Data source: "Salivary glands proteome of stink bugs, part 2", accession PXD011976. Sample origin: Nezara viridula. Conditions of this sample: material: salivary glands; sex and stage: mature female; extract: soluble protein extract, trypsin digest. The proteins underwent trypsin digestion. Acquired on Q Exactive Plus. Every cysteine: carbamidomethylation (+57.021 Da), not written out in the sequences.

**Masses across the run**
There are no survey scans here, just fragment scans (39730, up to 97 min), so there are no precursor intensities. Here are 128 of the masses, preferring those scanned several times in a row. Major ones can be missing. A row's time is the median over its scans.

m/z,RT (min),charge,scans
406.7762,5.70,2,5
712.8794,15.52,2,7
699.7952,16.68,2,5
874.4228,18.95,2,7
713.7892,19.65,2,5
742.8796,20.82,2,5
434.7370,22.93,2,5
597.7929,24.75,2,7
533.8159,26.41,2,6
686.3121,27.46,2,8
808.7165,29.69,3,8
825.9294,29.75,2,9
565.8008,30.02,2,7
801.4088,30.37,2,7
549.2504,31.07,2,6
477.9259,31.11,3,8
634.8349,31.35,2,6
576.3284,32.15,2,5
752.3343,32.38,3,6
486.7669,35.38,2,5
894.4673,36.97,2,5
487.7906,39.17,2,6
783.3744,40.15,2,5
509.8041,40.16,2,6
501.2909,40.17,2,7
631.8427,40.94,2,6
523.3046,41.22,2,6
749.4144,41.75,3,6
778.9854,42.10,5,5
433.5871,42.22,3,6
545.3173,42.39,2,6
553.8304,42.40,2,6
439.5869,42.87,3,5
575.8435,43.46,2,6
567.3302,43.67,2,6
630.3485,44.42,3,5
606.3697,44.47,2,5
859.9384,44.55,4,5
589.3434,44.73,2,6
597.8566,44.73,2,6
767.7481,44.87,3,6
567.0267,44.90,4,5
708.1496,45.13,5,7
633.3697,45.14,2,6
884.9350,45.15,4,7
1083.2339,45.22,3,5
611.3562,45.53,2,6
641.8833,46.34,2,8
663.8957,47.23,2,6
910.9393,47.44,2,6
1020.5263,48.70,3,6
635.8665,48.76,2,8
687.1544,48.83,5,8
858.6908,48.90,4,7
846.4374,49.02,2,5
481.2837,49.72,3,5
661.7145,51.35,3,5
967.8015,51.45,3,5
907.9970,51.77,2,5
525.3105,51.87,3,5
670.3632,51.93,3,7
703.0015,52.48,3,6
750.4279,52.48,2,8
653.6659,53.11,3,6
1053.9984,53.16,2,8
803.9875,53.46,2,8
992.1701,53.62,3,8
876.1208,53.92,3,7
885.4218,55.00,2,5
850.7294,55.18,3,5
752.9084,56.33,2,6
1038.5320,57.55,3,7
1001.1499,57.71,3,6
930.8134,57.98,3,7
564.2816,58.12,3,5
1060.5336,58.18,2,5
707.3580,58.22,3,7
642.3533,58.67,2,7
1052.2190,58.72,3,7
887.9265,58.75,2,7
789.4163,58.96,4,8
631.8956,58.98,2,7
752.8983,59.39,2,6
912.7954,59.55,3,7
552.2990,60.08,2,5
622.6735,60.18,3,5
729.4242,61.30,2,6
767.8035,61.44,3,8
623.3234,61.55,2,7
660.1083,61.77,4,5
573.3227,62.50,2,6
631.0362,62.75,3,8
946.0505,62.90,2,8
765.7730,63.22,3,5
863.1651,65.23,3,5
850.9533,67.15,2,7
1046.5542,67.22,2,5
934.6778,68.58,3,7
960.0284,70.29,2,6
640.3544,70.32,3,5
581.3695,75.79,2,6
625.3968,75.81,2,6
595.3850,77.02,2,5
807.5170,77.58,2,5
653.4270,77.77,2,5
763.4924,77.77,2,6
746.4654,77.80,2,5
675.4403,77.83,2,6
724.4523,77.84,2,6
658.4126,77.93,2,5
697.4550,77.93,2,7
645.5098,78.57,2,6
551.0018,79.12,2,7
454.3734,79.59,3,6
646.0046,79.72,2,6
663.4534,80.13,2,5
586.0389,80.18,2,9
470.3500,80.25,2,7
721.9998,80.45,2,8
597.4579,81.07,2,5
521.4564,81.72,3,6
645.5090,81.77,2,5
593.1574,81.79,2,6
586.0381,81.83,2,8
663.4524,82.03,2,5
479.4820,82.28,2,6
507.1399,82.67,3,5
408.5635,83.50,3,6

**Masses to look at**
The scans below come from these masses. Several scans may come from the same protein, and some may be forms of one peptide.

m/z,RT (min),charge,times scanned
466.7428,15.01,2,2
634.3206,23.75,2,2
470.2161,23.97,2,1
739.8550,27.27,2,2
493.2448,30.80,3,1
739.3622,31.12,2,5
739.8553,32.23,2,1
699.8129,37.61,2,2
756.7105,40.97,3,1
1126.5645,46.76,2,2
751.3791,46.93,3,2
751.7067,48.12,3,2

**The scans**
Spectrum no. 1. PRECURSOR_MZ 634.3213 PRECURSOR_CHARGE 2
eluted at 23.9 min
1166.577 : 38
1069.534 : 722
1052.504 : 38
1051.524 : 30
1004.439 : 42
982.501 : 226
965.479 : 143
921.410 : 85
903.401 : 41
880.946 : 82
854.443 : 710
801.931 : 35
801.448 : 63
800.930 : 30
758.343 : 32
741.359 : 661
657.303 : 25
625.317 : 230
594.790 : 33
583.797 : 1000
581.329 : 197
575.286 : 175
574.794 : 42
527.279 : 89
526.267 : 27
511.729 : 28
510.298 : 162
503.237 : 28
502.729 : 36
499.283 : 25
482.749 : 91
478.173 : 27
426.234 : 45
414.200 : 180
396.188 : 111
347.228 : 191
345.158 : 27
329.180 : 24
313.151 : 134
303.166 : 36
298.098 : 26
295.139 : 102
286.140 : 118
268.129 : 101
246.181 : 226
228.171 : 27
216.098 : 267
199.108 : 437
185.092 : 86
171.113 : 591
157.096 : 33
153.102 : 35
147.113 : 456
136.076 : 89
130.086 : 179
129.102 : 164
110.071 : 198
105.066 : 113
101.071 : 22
Best match: TPSQLCAYTVK, probability 99%
Protein: Peptidase S1 domain-containing protein (NEZAVI_LOCUS15962, A0A9P0HUC2)
Assignments:
583.797	y10++
1069.534	y9+
854.443	y7+
741.359	y6+
171.113	a2+
147.113	y1+
199.108	b2+
216.098	int. SQ
625.317	precursor-H2O++
246.181	y2+
982.501	y8+
581.329	y5+
347.228	y3+
414.200	b4+
130.086	y1-NH3+
575.286	y10-NH3++
129.102	y1-H2O+
965.479	y8-NH3+
313.151	int. PSQ
286.140	b3+
396.188	b4-H2O+
295.139	int. PSQ-H2O
268.129	b3-H2O+
482.749	y8-H2O++
136.076	immonium Y
527.279	b5+
185.092	int. PS
921.410	b8+
426.234	int. PSQL
574.794	y10-H2O++
903.401	b8-H2O+
1052.504	y9-NH3+
1166.577	y10+
157.096	int. PS-CO
758.343	b7+
1051.524	y9-H2O+
526.267	y9-H2O++
228.171	y2-H2O+
345.158	int. LCA
499.283	a5+
657.303	int. PSQLCA
329.180	int. SQL
101.071	immonium Q

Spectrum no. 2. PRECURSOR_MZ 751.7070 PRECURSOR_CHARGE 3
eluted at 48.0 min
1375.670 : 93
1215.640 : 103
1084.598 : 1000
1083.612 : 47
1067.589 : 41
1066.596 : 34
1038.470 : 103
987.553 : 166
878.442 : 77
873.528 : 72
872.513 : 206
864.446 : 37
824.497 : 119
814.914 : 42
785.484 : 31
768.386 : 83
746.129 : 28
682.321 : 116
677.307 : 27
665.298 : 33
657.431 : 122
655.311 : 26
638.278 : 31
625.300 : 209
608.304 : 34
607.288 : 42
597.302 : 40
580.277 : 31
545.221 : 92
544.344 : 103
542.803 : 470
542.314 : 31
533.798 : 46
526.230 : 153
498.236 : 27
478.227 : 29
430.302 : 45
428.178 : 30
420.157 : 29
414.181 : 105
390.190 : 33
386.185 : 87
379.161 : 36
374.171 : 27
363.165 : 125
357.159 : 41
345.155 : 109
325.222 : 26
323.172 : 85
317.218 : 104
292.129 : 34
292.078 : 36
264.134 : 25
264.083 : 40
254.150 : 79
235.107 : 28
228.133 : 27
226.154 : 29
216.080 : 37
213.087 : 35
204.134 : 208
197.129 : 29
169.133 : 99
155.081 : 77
Best match: FSQYVGPVCMPN[Deamidated]SQLNLLGK, probability 99%
Protein: Peptidase S1 domain-containing protein (NEZAVI_LOCUS15962, A0A9P0HUC2)
Assignments:
1084.598	y10+
542.803	y10++
625.300	b5+
204.134	y2+
872.513	y8+
987.553	y9+
526.230	b4+
363.165	b3+
657.431	y6+
682.321	b6+
345.155	b3-H2O+
414.181	int. GPVC
317.218	y3+
544.344	y5+
1038.470	b9+
1215.640	y11+
169.133	int. PV-CO
1375.670	y12+
254.150	int. VGP
155.081	int. GP
878.442	b8+
533.798	y10-H2O++
430.302	y4+
814.914	y15++
607.288	b5-H2O+
357.159	int. PVC
264.083	int. CM-CO
597.302	a5+
864.446	y16++
379.161	int. SQY
292.078	int. CM
213.087	int. PN[Deamidated]
1066.596	y10-H2O+
292.129	int. QY
665.298	b6-NH3+
785.484	y7+
428.178	int. PN[Deamidated]SQ
197.129	int. PV
478.227	int. SQYV
235.107	b2+
228.133	int. LN
498.236	a4+
264.134	int. QY-CO

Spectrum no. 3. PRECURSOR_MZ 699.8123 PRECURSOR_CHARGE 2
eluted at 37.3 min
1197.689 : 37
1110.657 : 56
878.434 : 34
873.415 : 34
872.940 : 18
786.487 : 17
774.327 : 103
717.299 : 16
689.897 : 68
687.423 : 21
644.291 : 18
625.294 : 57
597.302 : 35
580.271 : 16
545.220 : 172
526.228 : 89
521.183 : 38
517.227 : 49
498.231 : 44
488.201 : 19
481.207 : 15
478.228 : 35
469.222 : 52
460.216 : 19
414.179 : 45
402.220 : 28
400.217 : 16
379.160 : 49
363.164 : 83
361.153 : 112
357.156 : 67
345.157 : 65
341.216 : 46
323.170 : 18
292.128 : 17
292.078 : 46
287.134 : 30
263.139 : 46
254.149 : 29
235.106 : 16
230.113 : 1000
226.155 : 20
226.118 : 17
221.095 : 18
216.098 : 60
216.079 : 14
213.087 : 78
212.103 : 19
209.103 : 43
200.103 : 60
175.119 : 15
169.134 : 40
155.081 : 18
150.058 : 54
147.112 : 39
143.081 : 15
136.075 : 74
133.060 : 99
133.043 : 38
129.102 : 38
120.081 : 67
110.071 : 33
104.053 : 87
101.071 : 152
Relative to scan 2, this peptide measures about 854.49 Da lighter. Recurring here: scan 2's b2+, b3+, b4+, b5+ and b8+. Moved by the same mass: scan 2's y9+ to 133.060 (y1+ here), y10+ to 230.113 (y2+ here), y11+ to 361.153 (y3+ here), y12+ to 521.183 (y4+ here).
Best match: FSQYVGPVCMPN, probability 99%
Protein: Peptidase S1 domain-containing protein (NEZAVI_LOCUS15962, A0A9P0HUC2)
Assignments:
230.113	y2+
101.071	immonium Q
361.153	y3+
774.327	y7+
133.060	y1+
526.228	b4+
104.053	immonium M
363.164	b3+
213.087	y2-NH3+
136.075	immonium Y
357.156	int. PVC
120.081	immonium F
345.157	b3-H2O+
216.098	int. SQ
625.294	b5+
379.160	int. SQY
292.078	int. CM
263.139	int. YV
414.179	int. GPVC
498.231	a4+
133.043	immonium C(cam)
521.183	y4+
597.302	a5+
478.228	int. SQYV
878.434	b8+
254.149	int. VGP
212.103	y2-H2O+
488.201	int. PVCM
155.081	int. GP
292.128	int. QY
717.299	y6+
235.106	b2+

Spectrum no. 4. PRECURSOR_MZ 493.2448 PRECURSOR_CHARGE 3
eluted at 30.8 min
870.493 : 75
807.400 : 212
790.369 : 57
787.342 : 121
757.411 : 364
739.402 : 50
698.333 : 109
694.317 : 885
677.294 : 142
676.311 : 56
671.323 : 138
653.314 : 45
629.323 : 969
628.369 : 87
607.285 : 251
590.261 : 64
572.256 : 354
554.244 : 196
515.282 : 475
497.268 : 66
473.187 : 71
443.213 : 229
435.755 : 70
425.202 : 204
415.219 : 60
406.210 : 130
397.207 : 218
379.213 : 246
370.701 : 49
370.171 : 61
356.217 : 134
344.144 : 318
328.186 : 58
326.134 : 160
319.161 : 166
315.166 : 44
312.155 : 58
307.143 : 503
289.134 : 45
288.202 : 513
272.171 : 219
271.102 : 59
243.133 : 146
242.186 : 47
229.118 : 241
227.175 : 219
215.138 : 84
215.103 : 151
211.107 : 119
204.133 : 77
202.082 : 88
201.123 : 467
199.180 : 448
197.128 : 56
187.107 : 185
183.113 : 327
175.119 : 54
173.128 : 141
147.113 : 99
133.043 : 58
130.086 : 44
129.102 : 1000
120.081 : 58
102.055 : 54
Best match: EVDVEVISNSVCK, probability 99%
Protein: Peptidase S1 domain-containing protein (NEZAVI_LOCUS15962, A0A9P0HUC2)
Assignments:
129.102	y1-H2O+
694.317	y6+
307.143	y2+
201.123	a2+
572.256	b5+
344.144	b3+
607.285	y5+
229.118	b2+
443.213	b4+
807.400	y7+
425.202	b4-H2O+
554.244	b5-H2O+
326.134	b3-H2O+
677.294	y6-NH3+
671.323	b6+
406.210	y3+
211.107	b2-H2O+
147.113	y1+
590.261	y5-NH3+
415.219	a4+
328.186	int. VEV
133.043	immonium C(cam)
790.369	y7-NH3+
676.311	y6-H2O+
102.055	a1+
653.314	b6-H2O+
289.134	y2-H2O+
315.166	int. ISN
130.086	y1-NH3+

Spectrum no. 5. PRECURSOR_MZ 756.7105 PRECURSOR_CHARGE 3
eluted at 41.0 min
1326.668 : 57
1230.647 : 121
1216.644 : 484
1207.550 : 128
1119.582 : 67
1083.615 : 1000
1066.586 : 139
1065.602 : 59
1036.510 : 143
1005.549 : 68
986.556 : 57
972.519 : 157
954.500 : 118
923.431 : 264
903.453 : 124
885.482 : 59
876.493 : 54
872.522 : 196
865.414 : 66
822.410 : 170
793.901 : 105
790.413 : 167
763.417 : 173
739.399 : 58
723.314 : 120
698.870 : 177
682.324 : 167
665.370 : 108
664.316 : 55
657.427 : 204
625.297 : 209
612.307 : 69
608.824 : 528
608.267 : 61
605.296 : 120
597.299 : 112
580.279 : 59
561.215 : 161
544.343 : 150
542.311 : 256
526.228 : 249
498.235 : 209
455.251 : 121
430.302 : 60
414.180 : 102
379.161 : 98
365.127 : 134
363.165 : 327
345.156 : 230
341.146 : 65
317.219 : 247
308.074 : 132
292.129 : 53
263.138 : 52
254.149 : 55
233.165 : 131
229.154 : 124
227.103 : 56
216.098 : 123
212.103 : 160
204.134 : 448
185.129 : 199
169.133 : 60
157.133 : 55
Compared with scan 2, this peptide measures about 15.01 Da heavier. Shared peaks include scan 2's b5+, b6+, y2+, y3+, y4+, y5+, y6+ and y8+. Moved by the same mass, divided by the ion's charge: that scan's y11+ to 1230.647, y15++ to 822.410.
Best match: FSQYVGPVCM[Oxidation]PNSQLNLLGK, probability 99%
Protein: Peptidase S1 domain-containing protein (NEZAVI_LOCUS15962, A0A9P0HUC2)
Assignments:
1083.615	y10+
204.134	y2+
363.165	b3+
542.311	y10++
526.228	b4+
317.219	y3+
345.156	b3-H2O+
498.235	a4+
625.297	b5+
657.427	y6+
872.522	y8+
822.410	y15++
682.324	b6+
790.413	y15-CH4SO++
212.103	int. PN
544.343	y5+
1066.586	y10-NH3+
308.074	int. CM[Oxidation]
216.098	int. SQ
1230.647	y11+
597.299	a5+
793.901	y14++
414.180	int. GPVC
379.161	int. SQY
608.267	b5-NH3+
430.302	y4+
1065.602	y10-H2O+
986.556	y9+
254.149	int. VGP
292.129	int. QY
263.138	int. YV
Likely interfering peptide: GFCLISLGSEESSK, charge 2, m/z 757.36; its peaks: b3+ 365.127, y7+ 723.314, y9+ 923.431, y10+ 1036.510

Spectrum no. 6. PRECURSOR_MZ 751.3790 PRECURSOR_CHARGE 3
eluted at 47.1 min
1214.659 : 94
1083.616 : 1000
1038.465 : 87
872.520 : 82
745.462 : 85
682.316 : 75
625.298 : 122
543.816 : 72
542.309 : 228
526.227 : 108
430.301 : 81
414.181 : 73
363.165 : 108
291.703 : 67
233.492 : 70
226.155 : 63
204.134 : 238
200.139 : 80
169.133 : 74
Relative to scan 2, this peptide measures about 0.98 Da lighter. Recurring here: that scan's b3+, b4+, b5+, b6+, b9+, y2+, y4+ and y8+. Moved by the same mass, divided by the ion's charge: scan 2's y10+ to 1083.616, y10++ to 542.309, y11+ to 1214.659.
Best match: FSQYVGPVCMPNSQLNLLGK, probability 90%
Protein: Peptidase S1 domain-containing protein (NEZAVI_LOCUS15962, A0A9P0HUC2)
Assignments:
1083.616	y10+
204.134	y2+
542.309	y10++
625.298	b5+
363.165	b3+
526.227	b4+
1214.659	y11+
1038.465	b9+
872.520	y8+
430.301	y4+
682.316	b6+
414.181	int. GPVC

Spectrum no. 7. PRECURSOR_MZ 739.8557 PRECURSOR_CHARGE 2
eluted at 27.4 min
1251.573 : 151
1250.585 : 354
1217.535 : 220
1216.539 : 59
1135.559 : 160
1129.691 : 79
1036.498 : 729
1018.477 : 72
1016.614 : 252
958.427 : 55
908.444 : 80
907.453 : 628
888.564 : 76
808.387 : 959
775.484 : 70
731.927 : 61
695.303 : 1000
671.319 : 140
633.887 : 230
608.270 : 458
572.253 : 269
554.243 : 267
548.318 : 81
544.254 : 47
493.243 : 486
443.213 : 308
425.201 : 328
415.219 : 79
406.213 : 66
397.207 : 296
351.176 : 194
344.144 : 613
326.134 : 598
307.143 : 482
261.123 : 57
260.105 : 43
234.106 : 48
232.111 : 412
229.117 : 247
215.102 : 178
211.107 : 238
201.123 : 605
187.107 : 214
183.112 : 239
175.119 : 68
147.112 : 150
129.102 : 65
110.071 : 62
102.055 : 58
Against scan 4, the neutral mass is about 0.98 Da heavier. The peaks in common include scan 4's b2+, b3+, b4+, b5+, b6+, y1+, y2+ and y3+. Shifted by that mass: scan 4's y5+ to 608.270, y6+ to 695.303, y7+ to 808.387.
Best match: EVDVEVISN[Deamidated]SVCK, probability 99%
Protein: Peptidase S1 domain-containing protein (NEZAVI_LOCUS15962, A0A9P0HUC2)
Assignments:
695.303	y6+
808.387	y7+
1036.498	y9+
907.453	y8+
344.144	b3+
201.123	a2+
326.134	b3-H2O+
493.243	y4+
307.143	y2+
608.270	y5+
232.111	int. VC-CO
1250.585	y11+
425.201	b4-H2O+
443.213	b4+
572.253	b5+
554.243	b5-H2O+
229.117	b2+
211.107	b2-H2O+
187.107	int. SV
215.102	int. VD
1135.559	y10+
147.112	y1+
671.319	b6+
415.219	a4+
1018.477	y9-H2O+
406.213	y3+
129.102	y1-H2O+
102.055	a1+
260.105	int. VC

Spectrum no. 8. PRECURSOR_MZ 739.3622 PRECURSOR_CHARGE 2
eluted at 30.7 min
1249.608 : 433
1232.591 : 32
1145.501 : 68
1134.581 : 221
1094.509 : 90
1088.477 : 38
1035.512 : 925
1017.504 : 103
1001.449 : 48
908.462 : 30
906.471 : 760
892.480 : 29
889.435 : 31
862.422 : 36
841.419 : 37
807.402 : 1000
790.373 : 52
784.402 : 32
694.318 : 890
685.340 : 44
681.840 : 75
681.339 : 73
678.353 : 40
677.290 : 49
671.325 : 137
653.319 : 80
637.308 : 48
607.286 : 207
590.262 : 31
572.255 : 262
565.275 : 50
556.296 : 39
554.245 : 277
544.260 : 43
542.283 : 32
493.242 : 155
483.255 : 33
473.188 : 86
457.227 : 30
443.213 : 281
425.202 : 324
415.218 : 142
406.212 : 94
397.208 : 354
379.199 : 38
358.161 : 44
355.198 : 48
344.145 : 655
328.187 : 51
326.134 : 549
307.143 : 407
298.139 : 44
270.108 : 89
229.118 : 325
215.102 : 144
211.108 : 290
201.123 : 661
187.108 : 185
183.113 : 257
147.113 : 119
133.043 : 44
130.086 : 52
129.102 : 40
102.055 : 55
Same neutral mass as scan 4, in a different charge state and at about the same time. Shared peaks include scan 4's b5+, b6+, y1+, y2+, y3+, y5+, y6+ and y7+.
Best match: EVDVEVISNSVCK, probability 99%
Protein: Peptidase S1 domain-containing protein (NEZAVI_LOCUS15962, A0A9P0HUC2)
Assignments:
807.402	y7+
1035.512	y9+
694.318	y6+
906.471	y8+
201.123	a2+
344.145	b3+
326.134	b3-H2O+
1249.608	y11+
307.143	y2+
229.118	b2+
425.202	b4-H2O+
211.108	b2-H2O+
443.213	b4+
554.245	b5-H2O+
572.255	b5+
1134.581	y10+
607.286	y5+
187.108	int. SV
493.242	y4+
215.102	int. VD
415.218	a4+
671.325	b6+
147.113	y1+
1017.504	y9-H2O+
406.212	y3+
653.319	b6-H2O+
102.055	a1+
790.373	y7-NH3+
130.086	y1-NH3+
328.187	int. VEV
677.290	y6-NH3+
133.043	immonium C(cam)
544.260	a5+
129.102	y1-H2O+
784.402	b7+
1232.591	y11-NH3+
590.262	y5-NH3+

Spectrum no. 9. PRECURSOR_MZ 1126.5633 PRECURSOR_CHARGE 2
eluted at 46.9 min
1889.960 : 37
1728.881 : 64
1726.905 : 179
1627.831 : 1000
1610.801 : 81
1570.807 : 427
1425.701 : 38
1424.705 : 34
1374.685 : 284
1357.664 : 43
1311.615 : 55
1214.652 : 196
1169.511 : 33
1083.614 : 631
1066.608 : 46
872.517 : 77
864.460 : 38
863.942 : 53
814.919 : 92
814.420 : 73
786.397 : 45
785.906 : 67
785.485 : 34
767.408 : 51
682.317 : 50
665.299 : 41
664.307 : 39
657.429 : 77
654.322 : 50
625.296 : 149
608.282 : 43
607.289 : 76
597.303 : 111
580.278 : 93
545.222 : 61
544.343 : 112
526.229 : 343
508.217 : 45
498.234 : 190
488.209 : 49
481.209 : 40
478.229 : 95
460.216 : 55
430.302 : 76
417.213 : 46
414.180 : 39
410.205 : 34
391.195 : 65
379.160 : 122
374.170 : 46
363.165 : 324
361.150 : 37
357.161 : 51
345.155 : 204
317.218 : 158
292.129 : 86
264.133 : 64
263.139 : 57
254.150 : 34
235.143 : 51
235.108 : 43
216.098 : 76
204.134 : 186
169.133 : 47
The same neutral mass as scan 6, in a different charge state and at about the same time. Shared peaks include that scan's b4+, b5+, b6+, y2+, y4+, y8+, y10+ and y11+.
Best match: FSQYVGPVCMPNSQLNLLGK, probability 99%
Protein: Peptidase S1 domain-containing protein (NEZAVI_LOCUS15962, A0A9P0HUC2)
Assignments:
1627.831	y15+
1083.614	y10+
1570.807	y14+
526.229	b4+
363.165	b3+
1374.685	y12+
345.155	b3-H2O+
1214.652	y11+
498.234	a4+
204.134	y2+
1726.905	y16+
317.218	y3+
625.296	b5+
379.160	int. SQY
544.343	y5+
597.303	a5+
478.229	int. SQYV
814.919	y15++ iso1
292.129	int. QY
1610.801	y15-NH3+
657.429	y6+
872.517	y8+
430.302	y4+
607.289	b5-H2O+
216.098	int. SQ
814.420	y15++
785.906	y14++
391.195	int. QYV
264.133	int. QY-CO
263.139	int. YV
357.161	int. PVC
235.143	int. YV-CO
682.317	b6+
654.322	a6+
417.213	int. YVGP
508.217	b4-H2O+
235.108	b2+
1357.664	y12-NH3+
664.307	b6-H2O+
414.180	int. GPVC
361.150	int. SQY-H2O
1889.960	y17+
254.150	int. VGP
785.485	y7+
1169.511	b10+

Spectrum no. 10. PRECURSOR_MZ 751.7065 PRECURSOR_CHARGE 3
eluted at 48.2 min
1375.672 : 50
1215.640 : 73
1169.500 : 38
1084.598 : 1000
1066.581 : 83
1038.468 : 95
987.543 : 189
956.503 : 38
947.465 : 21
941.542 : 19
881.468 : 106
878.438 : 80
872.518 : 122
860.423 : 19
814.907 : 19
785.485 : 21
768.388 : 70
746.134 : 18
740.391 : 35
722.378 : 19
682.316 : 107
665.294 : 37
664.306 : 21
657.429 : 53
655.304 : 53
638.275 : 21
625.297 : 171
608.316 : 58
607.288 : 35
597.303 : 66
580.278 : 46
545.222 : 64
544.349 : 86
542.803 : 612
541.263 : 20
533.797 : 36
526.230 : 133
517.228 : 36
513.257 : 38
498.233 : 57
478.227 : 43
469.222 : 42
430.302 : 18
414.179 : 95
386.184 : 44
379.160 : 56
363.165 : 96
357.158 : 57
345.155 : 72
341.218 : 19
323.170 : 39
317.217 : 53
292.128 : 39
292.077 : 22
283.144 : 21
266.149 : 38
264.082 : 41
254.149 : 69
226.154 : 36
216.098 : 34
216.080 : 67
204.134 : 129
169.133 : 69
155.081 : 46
The same precursor as scan 2 and at about the same time. Shared peaks include that scan's y7+, y8+, y9+, y10+, y10++, y11+, y12+ and y15++.
Best match: FSQYVGPVCMPN[Deamidated]SQLNLLGK, probability 99%
Protein: Peptidase S1 domain-containing protein (NEZAVI_LOCUS15962, A0A9P0HUC2)
Assignments:
1084.598	y10+
542.803	y10++
987.543	y9+
625.297	b5+
526.230	b4+
204.134	y2+
872.518	y8+
682.316	b6+
363.165	b3+
1038.468	b9+
414.179	int. GPVC
544.349	y5+
1066.581	y10-H2O+
878.438	b8+
1215.640	y11+
345.155	b3-H2O+
254.149	int. VGP
597.303	a5+
608.316	y11++
498.233	a4+
357.158	int. PVC
379.160	int. SQY
655.304	int. PN[Deamidated]SQLN
657.429	y6+
317.217	y3+
1375.672	y12+
155.081	int. GP
478.227	int. SQYV
264.082	int. CM-CO
292.128	int. QY
1169.500	b10+
665.294	b6-NH3+
533.797	y10-H2O++
607.288	b5-H2O+
216.098	int. SQ
292.077	int. CM
664.306	b6-H2O+
785.485	y7+
541.263	int. PN[Deamidated]SQL
341.218	int. LNL
814.907	y15++
860.423	b8-H2O+
430.302	y4+

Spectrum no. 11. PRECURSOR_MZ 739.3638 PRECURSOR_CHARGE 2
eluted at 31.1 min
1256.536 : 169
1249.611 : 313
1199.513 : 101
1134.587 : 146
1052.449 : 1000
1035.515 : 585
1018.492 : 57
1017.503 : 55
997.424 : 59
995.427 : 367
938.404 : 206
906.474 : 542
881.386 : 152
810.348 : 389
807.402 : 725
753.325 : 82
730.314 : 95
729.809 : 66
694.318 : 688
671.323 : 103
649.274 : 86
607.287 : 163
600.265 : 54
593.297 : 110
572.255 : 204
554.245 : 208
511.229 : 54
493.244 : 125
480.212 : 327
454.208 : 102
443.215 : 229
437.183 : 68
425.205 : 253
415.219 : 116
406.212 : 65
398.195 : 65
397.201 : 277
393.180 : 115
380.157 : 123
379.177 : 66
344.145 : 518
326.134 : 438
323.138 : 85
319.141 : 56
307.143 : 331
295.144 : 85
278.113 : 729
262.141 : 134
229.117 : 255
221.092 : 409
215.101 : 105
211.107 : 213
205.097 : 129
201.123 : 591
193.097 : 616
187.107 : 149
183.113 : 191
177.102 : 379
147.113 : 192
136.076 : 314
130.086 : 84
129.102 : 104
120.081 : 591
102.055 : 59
Same neutral mass as scan 4, at another charge and at about the same time. Recurring here: that scan's b5+, b6+, y1+, y2+, y3+, y5+, y6+ and y7+.
Best match: EVDVEVISNSVCK, probability 99%
Protein: Peptidase S1 domain-containing protein (NEZAVI_LOCUS15962, A0A9P0HUC2)
Assignments:
807.402	y7+
694.318	y6+
201.123	a2+
1035.515	y9+
906.474	y8+
344.145	b3+
326.134	b3-H2O+
307.143	y2+
1249.611	y11+
229.117	b2+
425.205	b4-H2O+
443.215	b4+
211.107	b2-H2O+
554.245	b5-H2O+
572.255	b5+
147.113	y1+
607.287	y5+
187.107	int. SV
1134.587	y10+
493.244	y4+
415.219	a4+
215.101	int. VD
129.102	y1-H2O+
671.323	b6+
130.086	y1-NH3+
406.212	y3+
102.055	a1+
1018.492	y9-NH3+
1017.503	y9-H2O+
Likely interfering peptide: GYGFGGGAGCLSMDK, charge 2, m/z 738.82; its peaks: b2+ 221.092, y2+ 262.141, b3+ 278.113, y3+ 393.180, y4+ 480.212, y5+ 593.297, y6+ 753.325, y7+ 810.348, y8+ 881.386, y9+ 938.404, y10+ 995.427, b11+ 997.424, y11+ 1052.449, y12+ 1199.513, y13+ 1256.536

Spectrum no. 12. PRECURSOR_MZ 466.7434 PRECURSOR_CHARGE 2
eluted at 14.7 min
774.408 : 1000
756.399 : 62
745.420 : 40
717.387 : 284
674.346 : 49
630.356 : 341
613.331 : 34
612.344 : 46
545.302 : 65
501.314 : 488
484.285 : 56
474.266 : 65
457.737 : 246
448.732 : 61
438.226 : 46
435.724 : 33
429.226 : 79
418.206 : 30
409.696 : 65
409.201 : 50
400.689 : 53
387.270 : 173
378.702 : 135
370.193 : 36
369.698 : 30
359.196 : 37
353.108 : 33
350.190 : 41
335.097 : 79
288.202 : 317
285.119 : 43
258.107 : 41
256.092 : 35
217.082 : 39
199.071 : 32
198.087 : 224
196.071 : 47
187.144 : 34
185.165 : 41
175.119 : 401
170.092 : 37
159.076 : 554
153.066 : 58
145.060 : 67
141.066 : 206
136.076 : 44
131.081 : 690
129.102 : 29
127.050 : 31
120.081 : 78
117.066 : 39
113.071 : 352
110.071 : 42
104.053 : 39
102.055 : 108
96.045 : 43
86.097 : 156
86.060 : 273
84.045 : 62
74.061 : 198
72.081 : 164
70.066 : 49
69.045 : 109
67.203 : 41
Best match: GTGSENVLR, probability 99%
Protein: Peptidase S1 domain-containing protein (NEZAVI_LOCUS15962, A0A9P0HUC2)
Assignments:
774.408	y7+
131.081	a2+
159.076	b2+
501.314	y4+
175.119	y1+
630.356	y5+
288.202	y2+
717.387	y6+
457.737	precursor-H2O++
198.087	b3-H2O+
141.066	b2-H2O+
74.061	immonium T
387.270	y3+
72.081	immonium V
86.097	immonium L/I
378.702	y7-H2O++
102.055	immonium E
429.226	y8-H2O++
145.060	int. GS
84.045	immonium E-H2O
756.399	y7-H2O+
484.285	y4-NH3+
612.344	y5-H2O+
285.119	b4-H2O+
350.190	y6-H2O++
117.066	int. GS-CO
217.082	int. SE
359.196	y6++
613.331	y5-NH3+
199.071	int. SE-H2O
127.050	int. GS-H2O

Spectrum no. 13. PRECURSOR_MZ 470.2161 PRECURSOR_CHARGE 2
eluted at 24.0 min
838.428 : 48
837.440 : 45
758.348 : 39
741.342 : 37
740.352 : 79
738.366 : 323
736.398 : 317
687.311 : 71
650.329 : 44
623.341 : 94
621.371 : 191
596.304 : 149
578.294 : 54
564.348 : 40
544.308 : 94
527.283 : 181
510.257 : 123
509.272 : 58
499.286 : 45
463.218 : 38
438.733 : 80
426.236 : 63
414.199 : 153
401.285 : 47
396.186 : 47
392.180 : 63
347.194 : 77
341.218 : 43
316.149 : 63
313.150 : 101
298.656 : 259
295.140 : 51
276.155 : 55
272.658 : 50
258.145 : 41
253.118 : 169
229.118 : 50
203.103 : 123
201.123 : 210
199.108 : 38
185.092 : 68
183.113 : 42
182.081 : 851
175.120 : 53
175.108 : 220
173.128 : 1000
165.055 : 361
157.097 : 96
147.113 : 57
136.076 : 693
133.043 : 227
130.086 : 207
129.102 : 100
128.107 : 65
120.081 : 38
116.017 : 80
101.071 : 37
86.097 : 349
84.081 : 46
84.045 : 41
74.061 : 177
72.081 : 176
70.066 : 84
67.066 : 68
Against scan 1, this peptide measures about 328.21 Da lighter. The peaks in common include that scan's b2+, b4+, b5+ and b7+. Shifted by that mass: that scan's y5+ to 253.118 (y2+ here).
Best match: TPSQLCAY, probability 98%
Protein: Peptidase S1 domain-containing protein (NEZAVI_LOCUS15962, A0A9P0HUC2)
Assignments:
182.081	y1+
136.076	immonium Y
86.097	immonium L/I
133.043	immonium C(cam)
527.283	b5+
74.061	a1+
253.118	y2+
414.199	b4+
510.257	b5-NH3+
313.150	int. PSQ
70.066	immonium P
687.311	b6+
426.236	int. PSQL
509.272	b5-H2O+
295.140	int. PSQ-H2O
396.186	b4-H2O+
499.286	a5+
84.045	immonium Q-NH3
258.145	a3+
758.348	b7+
199.108	b2+
101.071	immonium Q

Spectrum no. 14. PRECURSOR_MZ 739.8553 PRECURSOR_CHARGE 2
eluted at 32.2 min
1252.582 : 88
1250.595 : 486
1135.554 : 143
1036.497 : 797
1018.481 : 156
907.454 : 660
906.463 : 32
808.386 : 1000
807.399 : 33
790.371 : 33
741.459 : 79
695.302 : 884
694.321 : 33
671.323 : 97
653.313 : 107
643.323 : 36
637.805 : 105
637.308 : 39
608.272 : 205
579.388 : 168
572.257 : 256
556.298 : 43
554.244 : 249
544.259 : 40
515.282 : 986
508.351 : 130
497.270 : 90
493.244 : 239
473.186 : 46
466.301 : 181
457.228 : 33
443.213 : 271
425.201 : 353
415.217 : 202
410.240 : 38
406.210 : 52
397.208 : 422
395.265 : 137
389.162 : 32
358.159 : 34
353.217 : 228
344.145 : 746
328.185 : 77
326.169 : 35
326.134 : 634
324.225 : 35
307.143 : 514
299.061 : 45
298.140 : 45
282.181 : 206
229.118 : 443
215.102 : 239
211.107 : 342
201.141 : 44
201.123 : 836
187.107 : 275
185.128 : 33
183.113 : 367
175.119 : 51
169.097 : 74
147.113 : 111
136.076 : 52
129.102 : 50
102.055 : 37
Same precursor as scan 7, but 5 min later. The peaks in common include that scan's y3+, y4+, y5+, y6+, y7+, y8+, y9+ and y11+.
Best match: EVDVEVISN[Deamidated]SVCK, probability 99%
Protein: Peptidase S1 domain-containing protein (NEZAVI_LOCUS15962, A0A9P0HUC2)
Assignments:
808.386	y7+
695.302	y6+
201.123	a2+
1036.497	y9+
344.145	b3+
907.454	y8+
326.134	b3-H2O+
307.143	y2+
1250.595	y11+
229.118	b2+
425.201	b4-H2O+
211.107	b2-H2O+
187.107	int. SV
443.213	b4+
572.257	b5+
554.244	b5-H2O+
215.102	int. VD
493.244	y4+
608.272	y5+
415.217	a4+
1018.481	y9-H2O+
147.113	y1+
653.313	b6-H2O+
671.323	b6+
328.185	int. VEV
169.097	int. SV-H2O
406.210	y3+
129.102	y1-H2O+
544.259	a5+
102.055	a1+
790.371	y7-H2O+

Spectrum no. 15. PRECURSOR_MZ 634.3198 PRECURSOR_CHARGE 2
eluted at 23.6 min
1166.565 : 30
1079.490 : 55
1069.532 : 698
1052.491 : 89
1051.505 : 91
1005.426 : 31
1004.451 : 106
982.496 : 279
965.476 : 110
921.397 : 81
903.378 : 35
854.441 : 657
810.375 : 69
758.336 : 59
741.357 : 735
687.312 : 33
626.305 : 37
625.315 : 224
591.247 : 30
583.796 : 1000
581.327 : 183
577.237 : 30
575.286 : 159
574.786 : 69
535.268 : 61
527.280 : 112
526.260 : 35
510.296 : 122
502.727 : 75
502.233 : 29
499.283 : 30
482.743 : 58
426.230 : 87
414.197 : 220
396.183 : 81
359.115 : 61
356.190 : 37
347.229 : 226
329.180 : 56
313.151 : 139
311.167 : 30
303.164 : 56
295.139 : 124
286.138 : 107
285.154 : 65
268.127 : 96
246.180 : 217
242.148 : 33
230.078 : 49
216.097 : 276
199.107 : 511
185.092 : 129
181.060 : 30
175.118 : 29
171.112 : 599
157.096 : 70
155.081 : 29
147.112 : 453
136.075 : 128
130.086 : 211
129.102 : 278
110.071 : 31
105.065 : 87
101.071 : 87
The same precursor as scan 1 and at about the same time. The peaks in common include scan 1's y2+, y3+, y5+, y6+, y7+, y8+, y9+ and y10++.
Best match: TPSQLCAYTVK, probability 99%
Protein: Peptidase S1 domain-containing protein (NEZAVI_LOCUS15962, A0A9P0HUC2)
Assignments:
583.796	y10++
741.357	y6+
1069.532	y9+
854.441	y7+
171.112	a2+
199.107	b2+
147.112	y1+
982.496	y8+
129.102	y1-H2O+
216.097	int. SQ
347.229	y3+
625.315	precursor-H2O++
414.197	b4+
246.180	y2+
130.086	y1-NH3+
581.327	y5+
575.286	y10-NH3++
313.151	int. PSQ
185.092	int. PS
136.075	immonium Y
295.139	int. PSQ-H2O
510.296	y4+
527.280	b5+
965.476	y8-NH3+
286.138	b3+
1004.451	b9-H2O+
268.127	b3-H2O+
426.230	int. PSQL
101.071	immonium Q
396.183	b4-H2O+
157.096	int. PS-CO
574.786	y10-H2O++
535.268	y9++
482.743	y8-H2O++
329.180	int. SQL
526.260	y9-H2O++
242.148	int. QL
687.312	b6+
1005.426	b9-NH3+
499.283	a5+

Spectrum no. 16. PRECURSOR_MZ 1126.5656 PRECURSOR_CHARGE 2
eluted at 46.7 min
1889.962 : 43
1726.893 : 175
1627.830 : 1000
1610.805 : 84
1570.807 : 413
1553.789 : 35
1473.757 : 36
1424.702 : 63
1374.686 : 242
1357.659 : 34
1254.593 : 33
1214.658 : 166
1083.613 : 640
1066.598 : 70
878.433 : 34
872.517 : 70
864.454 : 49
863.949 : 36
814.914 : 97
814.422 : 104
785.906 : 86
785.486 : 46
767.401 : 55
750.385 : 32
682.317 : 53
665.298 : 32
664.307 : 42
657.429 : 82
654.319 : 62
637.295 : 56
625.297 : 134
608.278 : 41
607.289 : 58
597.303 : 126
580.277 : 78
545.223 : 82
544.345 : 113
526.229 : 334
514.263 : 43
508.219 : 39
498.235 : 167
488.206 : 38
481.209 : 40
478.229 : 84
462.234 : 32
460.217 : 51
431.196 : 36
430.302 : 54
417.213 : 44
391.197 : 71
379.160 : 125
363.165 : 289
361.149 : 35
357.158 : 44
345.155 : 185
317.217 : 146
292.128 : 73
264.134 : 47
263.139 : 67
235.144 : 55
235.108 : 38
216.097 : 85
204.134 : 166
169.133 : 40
The same neutral mass as scan 6, at another charge and at about the same time. The peaks in common include scan 6's b4+, b5+, b6+, y2+, y4+, y8+, y10+ and y11+.
Best match: FSQYVGPVCMPNSQLNLLGK, probability 99%
Protein: Peptidase S1 domain-containing protein (NEZAVI_LOCUS15962, A0A9P0HUC2)
Assignments:
1627.830	y15+
1083.613	y10+
1570.807	y14+
526.229	b4+
363.165	b3+
1374.686	y12+
345.155	b3-H2O+
1726.893	y16+
498.235	a4+
204.134	y2+
1214.658	y11+
317.217	y3+
625.297	b5+
597.303	a5+
379.160	int. SQY
544.345	y5+
814.422	y15++
785.906	y14++
216.097	int. SQ
1610.805	y15-NH3+
478.229	int. SQYV
657.429	y6+
292.128	int. QY
391.197	int. QYV
872.517	y8+
263.139	int. YV
654.319	a6+
607.289	b5-H2O+
235.144	int. YV-CO
430.302	y4+
682.317	b6+
864.454	y16++ iso1
264.134	int. QY-CO
785.486	y7+
357.158	int. PVC
417.213	int. YVGP
1889.962	y17+
664.307	b6-H2O+
508.219	b4-H2O+
235.108	b2+
1473.757	y13+
863.949	y16++
361.149	int. SQY-H2O
1553.789	y14-NH3+
1357.659	y12-NH3+
878.433	b8+
665.298	b6-NH3+

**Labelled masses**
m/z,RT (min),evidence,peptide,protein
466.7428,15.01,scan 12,GTGSENVLR,Peptidase S1 domain-containing protein (A0A9P0HUC2)
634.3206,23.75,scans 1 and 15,TPSQLCAYTVK,Peptidase S1 domain-containing protein (A0A9P0HUC2)
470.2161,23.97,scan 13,TPSQLCAY,Peptidase S1 domain-containing protein (A0A9P0HUC2)
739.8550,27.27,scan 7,EVDVEVISN[Deamidated]SVCK,Peptidase S1 domain-containing protein (A0A9P0HUC2)
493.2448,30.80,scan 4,EVDVEVISNSVCK,Peptidase S1 domain-containing protein (A0A9P0HUC2)
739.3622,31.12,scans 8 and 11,EVDVEVISNSVCK,Peptidase S1 domain-containing protein (A0A9P0HUC2)
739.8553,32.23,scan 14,EVDVEVISN[Deamidated]SVCK,Peptidase S1 domain-containing protein (A0A9P0HUC2)
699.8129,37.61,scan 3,FSQYVGPVCMPN,Peptidase S1 domain-containing protein (A0A9P0HUC2)
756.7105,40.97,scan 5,FSQYVGPVCM[Oxidation]PNSQLNLLGK,Peptidase S1 domain-containing protein (A0A9P0HUC2)
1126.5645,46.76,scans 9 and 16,FSQYVGPVCMPNSQLNLLGK,Peptidase S1 domain-containing protein (A0A9P0HUC2)
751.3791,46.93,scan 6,FSQYVGPVCMPNSQLNLLGK,Peptidase S1 domain-containing protein (A0A9P0HUC2)
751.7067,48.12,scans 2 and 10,FSQYVGPVCMPN[Deamidated]SQLNLLGK,Peptidase S1 domain-containing protein (A0A9P0HUC2)

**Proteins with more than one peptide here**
- Scans 1, 2, 3, 4, 5, 6, 7, 8, 9, 10, 11, 12, 13, 14, 15 and 16: 6 peptides of Peptidase S1 domain-containing protein (NEZAVI_LOCUS15962, A0A9P0HUC2). These scans cover residues 139-158, 170-191 and 199-209 of its 304 residues.